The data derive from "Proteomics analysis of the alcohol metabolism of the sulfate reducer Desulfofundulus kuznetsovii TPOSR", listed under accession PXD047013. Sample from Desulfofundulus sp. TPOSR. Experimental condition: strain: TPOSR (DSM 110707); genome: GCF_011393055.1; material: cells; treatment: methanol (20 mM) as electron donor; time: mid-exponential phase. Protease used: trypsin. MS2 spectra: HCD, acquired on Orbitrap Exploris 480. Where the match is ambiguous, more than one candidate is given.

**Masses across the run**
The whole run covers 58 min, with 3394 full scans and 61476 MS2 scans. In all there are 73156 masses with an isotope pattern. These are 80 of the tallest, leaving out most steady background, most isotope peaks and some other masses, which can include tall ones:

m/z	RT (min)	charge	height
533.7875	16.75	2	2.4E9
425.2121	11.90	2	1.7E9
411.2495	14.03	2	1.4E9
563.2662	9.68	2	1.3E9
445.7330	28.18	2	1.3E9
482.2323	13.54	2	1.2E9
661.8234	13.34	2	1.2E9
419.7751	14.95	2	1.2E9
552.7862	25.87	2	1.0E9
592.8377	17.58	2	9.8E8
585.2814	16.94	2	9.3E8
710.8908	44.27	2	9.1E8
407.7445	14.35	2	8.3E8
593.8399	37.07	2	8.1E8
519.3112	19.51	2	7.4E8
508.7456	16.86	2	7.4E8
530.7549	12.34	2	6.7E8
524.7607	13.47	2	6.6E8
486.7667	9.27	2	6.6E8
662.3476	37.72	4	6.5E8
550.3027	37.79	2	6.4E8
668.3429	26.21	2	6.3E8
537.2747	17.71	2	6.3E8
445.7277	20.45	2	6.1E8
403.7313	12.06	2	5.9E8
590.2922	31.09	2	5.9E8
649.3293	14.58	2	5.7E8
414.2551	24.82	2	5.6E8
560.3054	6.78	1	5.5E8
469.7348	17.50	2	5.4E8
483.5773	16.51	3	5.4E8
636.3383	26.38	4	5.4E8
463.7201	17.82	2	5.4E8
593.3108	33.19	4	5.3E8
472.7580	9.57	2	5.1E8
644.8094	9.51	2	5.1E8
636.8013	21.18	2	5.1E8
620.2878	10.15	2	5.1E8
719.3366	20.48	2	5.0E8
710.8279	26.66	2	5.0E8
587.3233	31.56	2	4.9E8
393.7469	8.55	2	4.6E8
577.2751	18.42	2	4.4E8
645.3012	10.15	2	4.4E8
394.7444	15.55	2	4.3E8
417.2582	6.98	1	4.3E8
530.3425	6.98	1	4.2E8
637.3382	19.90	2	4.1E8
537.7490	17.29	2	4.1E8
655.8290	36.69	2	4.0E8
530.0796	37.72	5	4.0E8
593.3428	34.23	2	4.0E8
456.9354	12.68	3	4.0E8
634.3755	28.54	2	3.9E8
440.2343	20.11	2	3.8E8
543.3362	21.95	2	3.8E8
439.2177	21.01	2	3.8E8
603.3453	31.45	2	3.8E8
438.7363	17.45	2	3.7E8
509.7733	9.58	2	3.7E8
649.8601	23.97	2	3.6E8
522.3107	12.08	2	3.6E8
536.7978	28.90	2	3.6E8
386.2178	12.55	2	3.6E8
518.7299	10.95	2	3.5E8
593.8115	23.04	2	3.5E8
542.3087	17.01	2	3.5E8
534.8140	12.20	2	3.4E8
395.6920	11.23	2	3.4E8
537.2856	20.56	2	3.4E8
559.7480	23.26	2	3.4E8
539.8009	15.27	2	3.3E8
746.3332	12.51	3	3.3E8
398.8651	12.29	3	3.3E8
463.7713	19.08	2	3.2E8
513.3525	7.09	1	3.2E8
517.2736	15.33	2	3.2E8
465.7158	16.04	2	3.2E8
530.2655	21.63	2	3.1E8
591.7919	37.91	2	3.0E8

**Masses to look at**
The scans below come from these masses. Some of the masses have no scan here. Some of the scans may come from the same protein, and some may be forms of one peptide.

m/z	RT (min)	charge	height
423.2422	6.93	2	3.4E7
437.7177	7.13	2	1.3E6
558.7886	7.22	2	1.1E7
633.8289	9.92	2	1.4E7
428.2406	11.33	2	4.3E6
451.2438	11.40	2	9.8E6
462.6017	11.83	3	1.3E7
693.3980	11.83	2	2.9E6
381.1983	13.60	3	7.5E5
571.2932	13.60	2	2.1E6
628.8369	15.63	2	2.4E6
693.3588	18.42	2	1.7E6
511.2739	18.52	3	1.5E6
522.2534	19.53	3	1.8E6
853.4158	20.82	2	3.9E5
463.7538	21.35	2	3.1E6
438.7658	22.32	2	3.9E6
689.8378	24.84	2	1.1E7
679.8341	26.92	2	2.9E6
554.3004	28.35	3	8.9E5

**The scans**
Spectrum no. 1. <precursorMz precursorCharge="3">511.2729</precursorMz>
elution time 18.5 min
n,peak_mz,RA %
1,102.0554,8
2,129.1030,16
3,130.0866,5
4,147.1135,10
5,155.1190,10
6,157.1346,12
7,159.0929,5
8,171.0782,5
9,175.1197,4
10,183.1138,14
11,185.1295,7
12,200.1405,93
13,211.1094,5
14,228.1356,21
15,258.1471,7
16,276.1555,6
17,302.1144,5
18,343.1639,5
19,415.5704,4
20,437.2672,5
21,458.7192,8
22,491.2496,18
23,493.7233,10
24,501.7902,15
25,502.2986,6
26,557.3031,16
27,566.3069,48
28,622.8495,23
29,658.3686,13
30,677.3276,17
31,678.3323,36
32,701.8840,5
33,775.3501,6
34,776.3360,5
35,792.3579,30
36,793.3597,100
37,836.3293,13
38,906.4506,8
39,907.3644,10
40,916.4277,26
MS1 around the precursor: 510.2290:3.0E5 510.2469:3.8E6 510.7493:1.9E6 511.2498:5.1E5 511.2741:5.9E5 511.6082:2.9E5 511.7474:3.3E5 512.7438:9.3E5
Putative peptide: ESALEEIAREKEK (99%)
Source protein: ATP synthase subunit b (atpF, A0A1M6HP03, Desulfofundulus thermosubterraneus)
Assigned peaks: 102.06 = a1, 129.10 = y1-H2O, 130.09 = y1-NH3, 147.11 = y1, 258.15 = y2-H2O, 276.16 = y2, 415.57 = y10+++, 437.27 = y7++, 501.79 = y8++, 557.30 = y9-H2O++, 566.31 = y9++, 622.85 = y10++, 658.37 = y11++, 701.88 = y12++

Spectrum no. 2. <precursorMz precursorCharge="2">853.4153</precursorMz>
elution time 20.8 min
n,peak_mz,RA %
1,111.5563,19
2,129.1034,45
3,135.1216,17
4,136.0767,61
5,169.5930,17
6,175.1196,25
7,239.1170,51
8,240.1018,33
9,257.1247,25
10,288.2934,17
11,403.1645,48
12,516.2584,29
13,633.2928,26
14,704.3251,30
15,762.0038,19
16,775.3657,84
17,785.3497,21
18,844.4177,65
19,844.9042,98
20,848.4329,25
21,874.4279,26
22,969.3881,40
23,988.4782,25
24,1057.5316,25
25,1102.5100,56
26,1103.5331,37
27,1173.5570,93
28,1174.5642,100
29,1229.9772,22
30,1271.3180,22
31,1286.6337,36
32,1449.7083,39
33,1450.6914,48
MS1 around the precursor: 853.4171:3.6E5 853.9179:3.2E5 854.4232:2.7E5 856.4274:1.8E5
Putative peptide: QQYIANNVAAAEEER (99%)
Source protein: ATP synthase subunit b (atpF, A0A1M6HP03, Desulfofundulus thermosubterraneus)
Assigned peaks: 136.08 = Y immonium, 175.12 = y1, 239.12 = b2-H2O, 240.10 = b2-NH3, 257.12 = b2, 403.16 = b3-NH3, 516.26 = b4-NH3, 633.29 = y5, 704.33 = y6, 775.37 = y7, 844.42 = parent-H2O++, 844.90 = parent-NH3++, 874.43 = y8, 988.48 = y9, 1102.51 = y10, 1173.56 = y11, 1174.56 = y11 iso1, 1286.63 = y12, 1449.71 = y13

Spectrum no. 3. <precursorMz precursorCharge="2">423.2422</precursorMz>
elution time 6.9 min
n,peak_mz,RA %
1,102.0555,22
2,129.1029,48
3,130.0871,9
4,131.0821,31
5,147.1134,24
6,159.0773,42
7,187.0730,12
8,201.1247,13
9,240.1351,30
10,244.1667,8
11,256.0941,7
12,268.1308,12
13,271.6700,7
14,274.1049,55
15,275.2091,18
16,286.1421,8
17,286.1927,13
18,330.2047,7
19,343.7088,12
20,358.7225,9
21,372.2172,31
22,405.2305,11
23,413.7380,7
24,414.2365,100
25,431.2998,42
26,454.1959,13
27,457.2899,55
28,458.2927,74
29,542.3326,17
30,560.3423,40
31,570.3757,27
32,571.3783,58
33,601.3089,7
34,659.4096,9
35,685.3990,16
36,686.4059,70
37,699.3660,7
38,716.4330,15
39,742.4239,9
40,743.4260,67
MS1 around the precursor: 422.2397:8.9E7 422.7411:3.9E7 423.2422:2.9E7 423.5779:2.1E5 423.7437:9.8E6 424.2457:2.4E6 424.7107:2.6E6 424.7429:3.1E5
Putative peptide: EGVEGVKK (99%)
Source protein: Fumarate hydratase subunit alpha (SAMN02745219_00424, A0A1M6BKT2, Desulfofundulus thermosubterraneus)
Assigned peaks: 102.06 = a1, 129.10 = y1-H2O, 130.09 = y1-NH3, 147.11 = y1, 159.08 = a2, 187.07 = b2, 268.13 = b3-H2O, 271.67 = y5-H2O++, 275.21 = y2, 286.14 = b3, 330.20 = y6++, 358.72 = y7++, 414.24 = parent-H2O++, 431.30 = y4, 454.20 = b5-H2O, 542.33 = y5-H2O, 560.34 = y5, 659.41 = y6, 699.37 = b7, 716.43 = y7

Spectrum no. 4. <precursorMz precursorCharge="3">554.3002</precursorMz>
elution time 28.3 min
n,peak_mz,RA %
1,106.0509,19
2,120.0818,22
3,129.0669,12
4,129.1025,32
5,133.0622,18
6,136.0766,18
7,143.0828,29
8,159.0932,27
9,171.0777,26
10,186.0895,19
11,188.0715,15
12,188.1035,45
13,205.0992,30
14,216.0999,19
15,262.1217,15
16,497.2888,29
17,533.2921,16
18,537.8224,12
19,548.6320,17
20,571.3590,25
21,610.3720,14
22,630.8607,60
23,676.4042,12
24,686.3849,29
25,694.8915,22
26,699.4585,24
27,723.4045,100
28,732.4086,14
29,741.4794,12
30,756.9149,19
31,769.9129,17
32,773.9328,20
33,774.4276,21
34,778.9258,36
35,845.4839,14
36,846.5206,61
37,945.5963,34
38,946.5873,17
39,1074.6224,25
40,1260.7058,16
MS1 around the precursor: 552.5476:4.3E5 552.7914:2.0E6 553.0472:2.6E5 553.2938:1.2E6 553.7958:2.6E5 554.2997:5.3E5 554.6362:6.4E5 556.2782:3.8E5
Putative peptide: NTGQWEVFKRPVIS (99%)
Source protein: Adenylylsulfate reductase subunit A (SAMN02745219_03058, A0A1M6L506, Desulfofundulus thermosubterraneus)
Assigned peaks: 106.05 = y1, 120.08 = F immonium, 159.09 = W immonium, 186.09 = internal-GQ, 188.10 = a2, 216.10 = b2, 537.82 = y9++, 548.63 = parent-NH3+++, 571.36 = y5, 630.86 = y10++, 686.38 = y11-NH3++, 694.89 = y11++, 699.46 = y6, 723.40 = y12++, 769.91 = b13-NH3++, 773.93 = y13++, 774.43 = y13++ iso1, 846.52 = y7, 945.60 = y8, 1074.62 = y9, 1260.71 = y10

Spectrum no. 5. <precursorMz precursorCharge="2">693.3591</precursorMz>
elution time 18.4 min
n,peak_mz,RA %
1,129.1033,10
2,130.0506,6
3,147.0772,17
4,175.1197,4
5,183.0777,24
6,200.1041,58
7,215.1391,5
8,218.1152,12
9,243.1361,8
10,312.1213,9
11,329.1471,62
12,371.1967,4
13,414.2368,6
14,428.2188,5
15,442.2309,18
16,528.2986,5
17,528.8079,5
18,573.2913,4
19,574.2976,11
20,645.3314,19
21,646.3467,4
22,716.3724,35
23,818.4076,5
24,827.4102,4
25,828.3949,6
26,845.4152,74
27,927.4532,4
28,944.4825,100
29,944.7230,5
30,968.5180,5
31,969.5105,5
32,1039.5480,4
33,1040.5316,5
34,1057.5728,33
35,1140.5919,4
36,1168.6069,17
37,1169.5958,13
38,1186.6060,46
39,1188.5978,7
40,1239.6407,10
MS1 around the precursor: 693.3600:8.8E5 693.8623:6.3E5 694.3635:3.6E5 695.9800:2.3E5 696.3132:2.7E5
Putative peptide: AQEIVEAARAEAQ (99%)
Source protein: ATP synthase subunit b (atpF, A0A1M6HP03, Desulfofundulus thermosubterraneus)
Assigned peaks: 130.05 = y1-NH3, 147.08 = y1, 183.08 = b2-NH3, 200.10 = b2, 215.14 = internal-EI-CO, 218.12 = y2, 243.14 = internal-EI, 312.12 = b3-NH3, 329.15 = b3, 371.20 = internal-QEI, 414.24 = a4, 442.23 = b4, 574.30 = y5, 645.33 = y6, 716.37 = y7, 827.41 = y8-H2O, 828.39 = y8-NH3, 845.42 = y8, 927.45 = y9-NH3, 944.48 = y9, 968.52 = b9, 1039.55 = b10, 1040.53 = y10-NH3, 1057.57 = y10, 1168.61 = b11, 1169.60 = y11-NH3, 1186.61 = y11, 1239.64 = b12

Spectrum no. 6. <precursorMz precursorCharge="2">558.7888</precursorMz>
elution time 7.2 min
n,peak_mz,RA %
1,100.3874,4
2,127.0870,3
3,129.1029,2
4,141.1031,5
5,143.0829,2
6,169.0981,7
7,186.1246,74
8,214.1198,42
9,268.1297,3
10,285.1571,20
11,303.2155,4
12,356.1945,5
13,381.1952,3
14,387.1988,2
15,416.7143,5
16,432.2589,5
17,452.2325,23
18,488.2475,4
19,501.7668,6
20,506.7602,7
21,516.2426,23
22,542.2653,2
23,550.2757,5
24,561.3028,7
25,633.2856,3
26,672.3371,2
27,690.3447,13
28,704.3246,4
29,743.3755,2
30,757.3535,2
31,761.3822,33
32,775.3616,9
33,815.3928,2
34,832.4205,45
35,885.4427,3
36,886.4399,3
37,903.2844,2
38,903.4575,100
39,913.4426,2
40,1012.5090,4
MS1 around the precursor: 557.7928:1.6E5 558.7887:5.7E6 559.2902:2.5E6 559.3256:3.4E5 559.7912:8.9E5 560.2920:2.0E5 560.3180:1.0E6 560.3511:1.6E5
Putative peptide: NVAAAEEERK (99%)
Source protein: ATP synthase subunit b (atpF, A0A1M6HP03, Desulfofundulus thermosubterraneus)
Assigned peaks: 129.10 = y1-H2O, 143.08 = internal-AA, 186.12 = a2, 214.12 = b2, 268.13 = b3-NH3, 285.16 = b3, 303.22 = y2, 356.19 = b4, 381.20 = y6++, 416.71 = y7++, 432.26 = y3, 452.23 = y8++, 501.77 = y9++, 550.28 = parent-NH3++, 561.30 = y4, 672.34 = y5-H2O, 690.34 = y5, 743.38 = y6-H2O, 761.38 = y6, 815.39 = y7-NH3, 832.42 = y7, 885.44 = y8-H2O, 903.46 = y8

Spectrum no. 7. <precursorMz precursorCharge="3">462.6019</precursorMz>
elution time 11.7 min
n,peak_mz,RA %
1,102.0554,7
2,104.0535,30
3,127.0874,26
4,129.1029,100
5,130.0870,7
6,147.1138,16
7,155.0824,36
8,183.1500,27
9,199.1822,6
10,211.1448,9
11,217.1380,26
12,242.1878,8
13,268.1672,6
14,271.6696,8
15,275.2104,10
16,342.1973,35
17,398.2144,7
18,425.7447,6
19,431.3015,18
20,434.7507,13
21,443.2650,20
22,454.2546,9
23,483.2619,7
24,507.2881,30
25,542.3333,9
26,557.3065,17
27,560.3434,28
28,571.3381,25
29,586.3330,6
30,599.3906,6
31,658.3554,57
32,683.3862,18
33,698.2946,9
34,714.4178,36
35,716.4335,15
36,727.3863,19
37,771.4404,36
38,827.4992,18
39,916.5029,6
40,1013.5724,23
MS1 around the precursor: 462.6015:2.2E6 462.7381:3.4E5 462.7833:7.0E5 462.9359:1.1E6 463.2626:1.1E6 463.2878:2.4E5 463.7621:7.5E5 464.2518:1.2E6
Compared with scan 3, the neutral mass is about 540.31 Da heavier. The peaks in common include that scan's y1, y2, y4, y5 and y7. Moved by the same mass: that scan's b2 to 727.39 (b7 here).
Putative peptide: MLKPAEGVEGVKK (99%)
Source protein: Fumarate hydratase subunit alpha (SAMN02745219_00424, A0A1M6BKT2, Desulfofundulus thermosubterraneus)
Assigned peaks: 102.06 = E immonium, 104.05 = M immonium, 129.10 = y1-H2O, 130.09 = y1-NH3, 147.11 = y1, 217.14 = a2, 271.67 = y5-H2O++, 275.21 = y2, 431.30 = y4, 507.29 = y10++, 542.33 = y5-H2O, 560.34 = y5, 571.34 = y11++, 716.43 = y7, 727.39 = b7, 1013.57 = y10

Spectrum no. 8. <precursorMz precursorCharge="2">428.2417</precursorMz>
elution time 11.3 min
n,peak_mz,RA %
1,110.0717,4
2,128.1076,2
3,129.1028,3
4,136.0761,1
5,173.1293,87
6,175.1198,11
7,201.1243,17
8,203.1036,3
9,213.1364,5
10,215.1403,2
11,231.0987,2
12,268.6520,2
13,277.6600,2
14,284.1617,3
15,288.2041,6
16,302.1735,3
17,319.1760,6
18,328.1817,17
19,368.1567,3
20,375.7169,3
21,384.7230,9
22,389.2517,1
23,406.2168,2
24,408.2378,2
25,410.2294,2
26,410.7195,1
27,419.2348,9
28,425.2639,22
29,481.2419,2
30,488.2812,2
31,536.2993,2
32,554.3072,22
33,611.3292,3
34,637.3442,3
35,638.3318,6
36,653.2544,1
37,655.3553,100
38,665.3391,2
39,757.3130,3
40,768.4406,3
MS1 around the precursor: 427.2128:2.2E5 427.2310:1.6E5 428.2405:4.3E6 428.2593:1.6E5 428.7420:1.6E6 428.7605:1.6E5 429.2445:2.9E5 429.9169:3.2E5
Putative peptide: SLTEHLR (99%)
Source protein: Small ribosomal subunit protein uS15 (rpsO, A0A1M6B5L7, Desulfofundulus thermosubterraneus)
Assigned peaks: 110.07 = H immonium, 173.13 = a2, 175.12 = y1, 201.12 = b2, 203.10 = internal-TE-CO, 215.14 = internal-LT, 231.10 = internal-TE, 268.65 = y4-H2O++, 277.66 = y4++, 284.16 = b3-H2O, 288.20 = y2, 302.17 = b3, 319.18 = y5-H2O++, 328.18 = y5++, 368.16 = internal-TEH, 375.72 = y6-H2O++, 384.72 = y6++, 408.24 = y3-NH3, 419.23 = parent-H2O++, 425.26 = y3, 481.24 = internal-LTEH, 536.30 = y4-H2O, 554.31 = y4, 637.34 = y5-H2O, 638.33 = y5-NH3, 655.36 = y5, 768.44 = y6

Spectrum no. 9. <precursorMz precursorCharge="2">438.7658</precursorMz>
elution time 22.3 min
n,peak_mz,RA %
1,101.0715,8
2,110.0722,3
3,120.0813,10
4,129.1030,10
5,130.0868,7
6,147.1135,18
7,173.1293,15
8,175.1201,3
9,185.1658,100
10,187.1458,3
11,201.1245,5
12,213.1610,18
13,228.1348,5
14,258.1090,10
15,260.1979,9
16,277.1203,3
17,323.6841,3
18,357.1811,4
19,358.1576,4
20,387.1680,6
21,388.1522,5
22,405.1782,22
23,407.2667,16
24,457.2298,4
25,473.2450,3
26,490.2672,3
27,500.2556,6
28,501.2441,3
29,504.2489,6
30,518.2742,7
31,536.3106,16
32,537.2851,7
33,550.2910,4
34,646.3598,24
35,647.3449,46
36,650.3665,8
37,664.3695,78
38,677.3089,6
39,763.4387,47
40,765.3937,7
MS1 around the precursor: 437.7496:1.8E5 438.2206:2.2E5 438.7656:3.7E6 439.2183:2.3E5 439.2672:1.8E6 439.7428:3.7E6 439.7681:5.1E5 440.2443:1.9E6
Putative peptide: LVQEFIK (99%)
Source protein: ATP synthase subunit b (atpF, A0A1M6HP03, Desulfofundulus thermosubterraneus)
Assigned peaks: 101.07 = Q immonium, 120.08 = F immonium, 129.10 = y1-H2O, 130.09 = y1-NH3, 147.11 = y1, 185.17 = a2, 213.16 = b2, 228.13 = internal-VQ, 258.11 = internal-QE, 260.20 = y2, 277.12 = internal-EF, 323.68 = y5-H2O++, 357.18 = internal-VQE, 387.17 = internal-QEF-H2O, 405.18 = internal-QEF, 407.27 = y3, 504.25 = internal-VQEF, 536.31 = y4, 646.36 = y5-H2O, 647.34 = y5-NH3, 664.37 = y5, 763.44 = y6

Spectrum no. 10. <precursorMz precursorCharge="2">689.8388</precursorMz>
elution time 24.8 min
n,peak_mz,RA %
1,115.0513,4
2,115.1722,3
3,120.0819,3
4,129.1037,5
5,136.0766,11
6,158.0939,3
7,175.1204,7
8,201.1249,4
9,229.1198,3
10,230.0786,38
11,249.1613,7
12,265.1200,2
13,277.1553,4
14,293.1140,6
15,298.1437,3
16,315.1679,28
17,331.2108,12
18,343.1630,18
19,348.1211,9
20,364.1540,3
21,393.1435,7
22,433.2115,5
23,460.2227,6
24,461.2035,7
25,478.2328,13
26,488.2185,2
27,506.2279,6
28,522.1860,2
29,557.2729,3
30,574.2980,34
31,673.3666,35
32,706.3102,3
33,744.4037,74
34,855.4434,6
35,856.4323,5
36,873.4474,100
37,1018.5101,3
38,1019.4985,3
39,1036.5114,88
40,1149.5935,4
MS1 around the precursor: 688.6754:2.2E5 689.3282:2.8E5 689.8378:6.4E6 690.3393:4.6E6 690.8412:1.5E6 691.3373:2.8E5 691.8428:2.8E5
Putative peptide: GGDLYEAVNEGVR (99%)
Source protein: Fumarate hydratase subunit alpha (SAMN02745219_00424, A0A1M6BKT2, Desulfofundulus thermosubterraneus)
Assigned peaks: 115.05 = b2, 136.08 = Y immonium, 158.09 = y1-NH3, 175.12 = y1, 201.12 = internal-DL-CO, 229.12 = internal-DL, 230.08 = b3, 249.16 = internal-LY-CO, 265.12 = internal-YE-CO, 277.16 = internal-LY, 293.11 = internal-YE, 315.17 = a4, 331.21 = y3, 343.16 = b4, 364.15 = internal-YEA, 478.23 = a5, 488.22 = b5-H2O, 506.23 = b5, 557.27 = y5-NH3, 574.30 = y5, 673.37 = y6, 706.31 = b7, 744.40 = y7, 855.44 = y8-H2O, 873.45 = y8, 1018.51 = y9-H2O, 1036.51 = y9, 1149.59 = y10

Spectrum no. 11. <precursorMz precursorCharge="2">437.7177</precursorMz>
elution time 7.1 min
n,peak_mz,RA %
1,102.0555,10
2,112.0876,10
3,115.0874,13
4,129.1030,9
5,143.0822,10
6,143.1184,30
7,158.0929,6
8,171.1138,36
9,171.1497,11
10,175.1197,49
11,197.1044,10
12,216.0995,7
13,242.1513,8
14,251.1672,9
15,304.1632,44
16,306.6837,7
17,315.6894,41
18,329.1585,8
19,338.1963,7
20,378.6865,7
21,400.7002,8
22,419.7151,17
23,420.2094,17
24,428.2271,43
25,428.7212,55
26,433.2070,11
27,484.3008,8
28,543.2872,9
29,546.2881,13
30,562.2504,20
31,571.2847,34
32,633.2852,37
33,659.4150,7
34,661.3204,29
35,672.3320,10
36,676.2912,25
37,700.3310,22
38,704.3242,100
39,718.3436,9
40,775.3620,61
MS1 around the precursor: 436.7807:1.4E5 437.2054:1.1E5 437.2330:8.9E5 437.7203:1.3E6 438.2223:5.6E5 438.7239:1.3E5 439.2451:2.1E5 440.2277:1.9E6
Compared with scan 2, the neutral mass is about 831.40 Da lighter. The peaks in common include that scan's y1, y5, y6 and y7.
Putative peptide: VAAAEEER (99%)
Source protein: ATP synthase subunit b (atpF, A0A1M6HP03, Desulfofundulus thermosubterraneus)
Assigned peaks: 102.06 = E immonium, 112.09 = R-NH3 immonium, 115.09 = internal-AA-CO, 143.08 = internal-AA, 143.12 = a2, 158.09 = y1-NH3, 171.11 = b2, 175.12 = y1, 242.15 = b3, 304.16 = y2, 433.21 = y3, 562.25 = y4, 633.29 = y5, 704.32 = y6, 775.36 = y7

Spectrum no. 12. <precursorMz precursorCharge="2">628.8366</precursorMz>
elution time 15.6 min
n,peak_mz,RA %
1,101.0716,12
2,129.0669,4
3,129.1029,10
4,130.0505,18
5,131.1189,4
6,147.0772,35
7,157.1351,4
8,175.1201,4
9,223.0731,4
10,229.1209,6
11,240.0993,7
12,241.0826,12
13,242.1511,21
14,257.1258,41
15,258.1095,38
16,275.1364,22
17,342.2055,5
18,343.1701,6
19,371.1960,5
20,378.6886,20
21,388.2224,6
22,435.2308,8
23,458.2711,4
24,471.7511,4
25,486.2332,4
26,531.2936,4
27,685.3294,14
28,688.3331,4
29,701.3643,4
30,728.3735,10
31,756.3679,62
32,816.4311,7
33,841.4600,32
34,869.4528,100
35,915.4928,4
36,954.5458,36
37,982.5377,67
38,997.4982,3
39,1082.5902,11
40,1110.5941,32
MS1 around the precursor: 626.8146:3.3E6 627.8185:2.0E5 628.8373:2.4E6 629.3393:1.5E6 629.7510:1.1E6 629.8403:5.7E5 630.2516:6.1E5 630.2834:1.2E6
Putative peptide: AREEAQAIIQQ (99%)
Source protein: ATP synthase subunit b (atpF, A0A1M6HP03, Desulfofundulus thermosubterraneus)
Assigned peaks: 101.07 = Q immonium, 129.07 = y1-H2O, 130.05 = y1-NH3, 147.08 = y1, 242.15 = internal-IQ, 257.13 = y2-H2O, 258.11 = y2-NH3, 275.14 = y2, 343.17 = b6++, 371.20 = y3-NH3, 378.69 = b7++, 388.22 = y3, 435.23 = b8++, 486.23 = b4, 685.33 = b6, 728.37 = a7, 756.37 = b7, 841.46 = a8, 869.45 = b8, 954.55 = a9, 982.54 = b9, 1110.59 = b10

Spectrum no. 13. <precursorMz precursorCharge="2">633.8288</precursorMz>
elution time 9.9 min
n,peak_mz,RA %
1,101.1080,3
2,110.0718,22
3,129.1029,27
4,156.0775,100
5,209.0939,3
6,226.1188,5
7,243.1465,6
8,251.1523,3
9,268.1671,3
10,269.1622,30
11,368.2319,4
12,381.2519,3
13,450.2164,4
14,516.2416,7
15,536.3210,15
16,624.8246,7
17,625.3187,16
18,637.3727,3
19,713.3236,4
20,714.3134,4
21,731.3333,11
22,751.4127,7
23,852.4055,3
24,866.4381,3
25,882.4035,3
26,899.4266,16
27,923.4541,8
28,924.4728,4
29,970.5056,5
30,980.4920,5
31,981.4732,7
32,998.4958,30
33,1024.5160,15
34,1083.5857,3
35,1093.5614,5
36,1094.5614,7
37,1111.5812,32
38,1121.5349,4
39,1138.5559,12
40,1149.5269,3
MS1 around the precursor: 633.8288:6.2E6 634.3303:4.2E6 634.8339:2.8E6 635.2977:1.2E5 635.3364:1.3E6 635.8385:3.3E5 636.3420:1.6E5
Putative peptide: KNTGDNTPAVIH (99%)
Source protein: Fumarate hydratase subunit alpha (SAMN02745219_00424, A0A1M6BKT2, Desulfofundulus thermosubterraneus)
Assigned peaks: 101.11 = a1, 110.07 = H immonium, 156.08 = y1, 226.12 = b2-NH3, 243.15 = b2, 251.15 = y2-H2O, 268.17 = internal-PAV, 269.16 = y2, 368.23 = y3, 381.25 = internal-PAVI, 450.22 = b9++, 516.24 = b5, 536.32 = y5, 624.82 = parent-H2O++, 625.32 = parent-NH3++, 637.37 = y6, 713.32 = b7-H2O, 714.31 = b7-NH3, 731.33 = b7, 751.41 = y7, 866.44 = y8, 882.40 = b9-NH3, 899.43 = b9, 923.45 = y9, 970.51 = a10, 980.49 = b10-H2O, 981.47 = b10-NH3, 998.50 = b10, 1024.52 = y10, 1083.59 = a11, 1093.56 = b11-H2O, 1094.56 = b11-NH3, 1111.58 = b11, 1121.53 = y11-NH3, 1138.56 = y11

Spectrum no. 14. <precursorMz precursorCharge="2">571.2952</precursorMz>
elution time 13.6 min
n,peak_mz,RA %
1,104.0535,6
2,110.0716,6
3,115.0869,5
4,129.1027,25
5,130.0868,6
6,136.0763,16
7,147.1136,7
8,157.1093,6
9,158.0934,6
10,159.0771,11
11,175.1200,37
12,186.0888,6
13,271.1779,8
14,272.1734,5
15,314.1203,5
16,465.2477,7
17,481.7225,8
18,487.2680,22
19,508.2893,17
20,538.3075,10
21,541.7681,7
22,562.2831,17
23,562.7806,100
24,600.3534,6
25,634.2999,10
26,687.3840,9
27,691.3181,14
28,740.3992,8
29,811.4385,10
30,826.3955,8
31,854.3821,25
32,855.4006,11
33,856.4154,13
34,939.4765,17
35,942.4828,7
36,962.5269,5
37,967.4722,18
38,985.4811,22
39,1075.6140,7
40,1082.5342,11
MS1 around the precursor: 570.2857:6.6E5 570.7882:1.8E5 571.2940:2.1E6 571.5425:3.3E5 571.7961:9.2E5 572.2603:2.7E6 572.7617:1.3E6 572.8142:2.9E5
Putative peptide: RGYQEGYLR (99%)
Source protein: Fumarate hydratase subunit alpha (SAMN02745219_00424, A0A1M6BKT2, Desulfofundulus thermosubterraneus)
Assigned peaks: 136.08 = Y immonium, 157.11 = y1-H2O, 158.09 = y1-NH3, 175.12 = y1, 271.18 = y2-NH3, 508.29 = y4, 562.28 = parent-H2O++, 562.78 = parent-NH3++, 634.30 = b5, 691.32 = b6, 854.38 = b7, 939.48 = a8, 967.47 = b8, 985.48 = y8

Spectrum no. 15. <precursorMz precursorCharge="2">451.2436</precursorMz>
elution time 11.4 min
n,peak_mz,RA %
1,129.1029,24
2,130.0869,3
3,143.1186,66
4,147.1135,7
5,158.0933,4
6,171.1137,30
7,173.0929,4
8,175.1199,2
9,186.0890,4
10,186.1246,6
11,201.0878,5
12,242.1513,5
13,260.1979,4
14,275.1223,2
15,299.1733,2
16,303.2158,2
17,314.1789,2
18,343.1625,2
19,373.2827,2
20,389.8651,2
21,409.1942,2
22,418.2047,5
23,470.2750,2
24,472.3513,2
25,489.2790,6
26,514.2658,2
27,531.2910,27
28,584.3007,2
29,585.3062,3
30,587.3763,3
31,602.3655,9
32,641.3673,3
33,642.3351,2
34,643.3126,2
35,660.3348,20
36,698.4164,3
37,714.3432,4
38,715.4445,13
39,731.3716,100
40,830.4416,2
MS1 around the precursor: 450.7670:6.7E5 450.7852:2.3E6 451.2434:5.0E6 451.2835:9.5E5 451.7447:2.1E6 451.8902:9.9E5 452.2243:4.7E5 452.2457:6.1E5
Putative peptide: AVAELRDQ (99%)
Source protein: ATP synthase subunit b (atpF, A0A1M6HP03, Desulfofundulus thermosubterraneus)
Assigned peaks: 143.12 = a2, 171.11 = b2, 173.09 = internal-AE-CO, 201.09 = internal-AE, 242.15 = b3, 418.20 = y3, 470.28 = internal-AELR, 514.27 = y4-NH3, 531.29 = y4, 643.31 = y5-NH3, 660.33 = y5, 714.34 = y6-NH3, 731.37 = y6, 830.44 = y7

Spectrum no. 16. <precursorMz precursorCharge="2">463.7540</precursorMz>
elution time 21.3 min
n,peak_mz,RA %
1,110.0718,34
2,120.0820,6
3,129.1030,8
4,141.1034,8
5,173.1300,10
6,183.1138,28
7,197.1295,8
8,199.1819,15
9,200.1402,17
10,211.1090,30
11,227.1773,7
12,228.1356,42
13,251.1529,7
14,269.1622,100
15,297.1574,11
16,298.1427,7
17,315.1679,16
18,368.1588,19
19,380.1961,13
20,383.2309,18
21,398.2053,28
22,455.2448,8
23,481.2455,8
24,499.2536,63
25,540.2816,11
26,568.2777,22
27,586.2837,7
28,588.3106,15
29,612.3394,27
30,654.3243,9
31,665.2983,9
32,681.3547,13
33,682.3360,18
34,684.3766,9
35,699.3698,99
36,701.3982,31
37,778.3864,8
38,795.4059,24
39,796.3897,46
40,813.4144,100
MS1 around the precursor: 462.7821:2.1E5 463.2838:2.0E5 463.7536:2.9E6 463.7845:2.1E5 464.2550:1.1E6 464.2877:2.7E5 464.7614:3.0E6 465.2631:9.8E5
Putative peptide: INSLTEHL (99%)
Source protein: Small ribosomal subunit protein uS15 (rpsO, A0A1M6B5L7, Desulfofundulus thermosubterraneus)
Assigned peaks: 110.07 = H immonium, 200.14 = a2, 211.11 = b2-NH3, 228.14 = b2, 251.15 = y2-H2O, 269.16 = y2, 297.16 = b3-H2O, 298.14 = b3-NH3, 315.17 = b3, 368.16 = internal-TEH, 380.20 = y3-H2O, 398.21 = y3, 455.24 = parent-NH3++, 481.25 = y4-H2O, 499.25 = y4, 612.34 = y5, 681.35 = y6-H2O, 699.37 = y6, 795.41 = b7, 796.39 = y7-NH3, 813.41 = y7

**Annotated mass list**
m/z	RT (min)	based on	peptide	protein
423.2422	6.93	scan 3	EGVEGVKK	Fumarate hydratase subunit alpha (A0A1M6BKT2)
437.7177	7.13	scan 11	VAAAEEER	atpF
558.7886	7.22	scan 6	NVAAAEEERK	atpF
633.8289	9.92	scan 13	KNTGDNTPAVIH	Fumarate hydratase subunit alpha (A0A1M6BKT2)
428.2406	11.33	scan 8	SLTEHLR	rpsO
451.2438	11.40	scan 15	AVAELRDQ	atpF
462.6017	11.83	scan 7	MLKPAEGVEGVKK	Fumarate hydratase subunit alpha (A0A1M6BKT2)
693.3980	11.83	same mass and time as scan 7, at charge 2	MLKPAEGVEGVKK	Fumarate hydratase subunit alpha (A0A1M6BKT2)
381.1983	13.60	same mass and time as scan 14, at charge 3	RGYQEGYLR	Fumarate hydratase subunit alpha (A0A1M6BKT2)
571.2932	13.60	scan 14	RGYQEGYLR	Fumarate hydratase subunit alpha (A0A1M6BKT2)
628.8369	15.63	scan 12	AREEAQAIIQQ	atpF
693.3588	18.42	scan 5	AQEIVEAARAEAQ	atpF
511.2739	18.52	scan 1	ESALEEIAREKEK	atpF
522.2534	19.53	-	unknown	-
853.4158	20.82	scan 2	QQYIANNVAAAEEER	atpF
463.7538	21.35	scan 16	INSLTEHL	rpsO
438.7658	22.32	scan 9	LVQEFIK	atpF
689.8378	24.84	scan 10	GGDLYEAVNEGVR	Fumarate hydratase subunit alpha (A0A1M6BKT2)
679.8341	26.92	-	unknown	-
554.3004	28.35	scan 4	NTGQWEVFKRPVIS	Adenylylsulfate reductase subunit A (A0A1M6L506)

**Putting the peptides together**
- Scans 1, 2, 5, 6, 9, 11, 12 and 15: 8 peptides of ATP synthase subunit b (atpF, A0A1M6HP03, Desulfofundulus thermosubterraneus). These scans cover residues 40-55, 71-81, 90-102, 106-126 and 151-157 of its 164 residues.
- Scans 3, 7, 10, 13 and 14: 5 peptides of Fumarate hydratase subunit alpha (SAMN02745219_00424, A0A1M6BKT2, Desulfofundulus thermosubterraneus). These scans cover residues 86-107, 118-129 and 157-169 of its 280 residues.
- Scans 8 and 16: 2 peptides of Small ribosomal subunit protein uS15 (rpsO, A0A1M6B5L7, Desulfofundulus thermosubterraneus). These scans cover residues 36-44 of its 89 residues.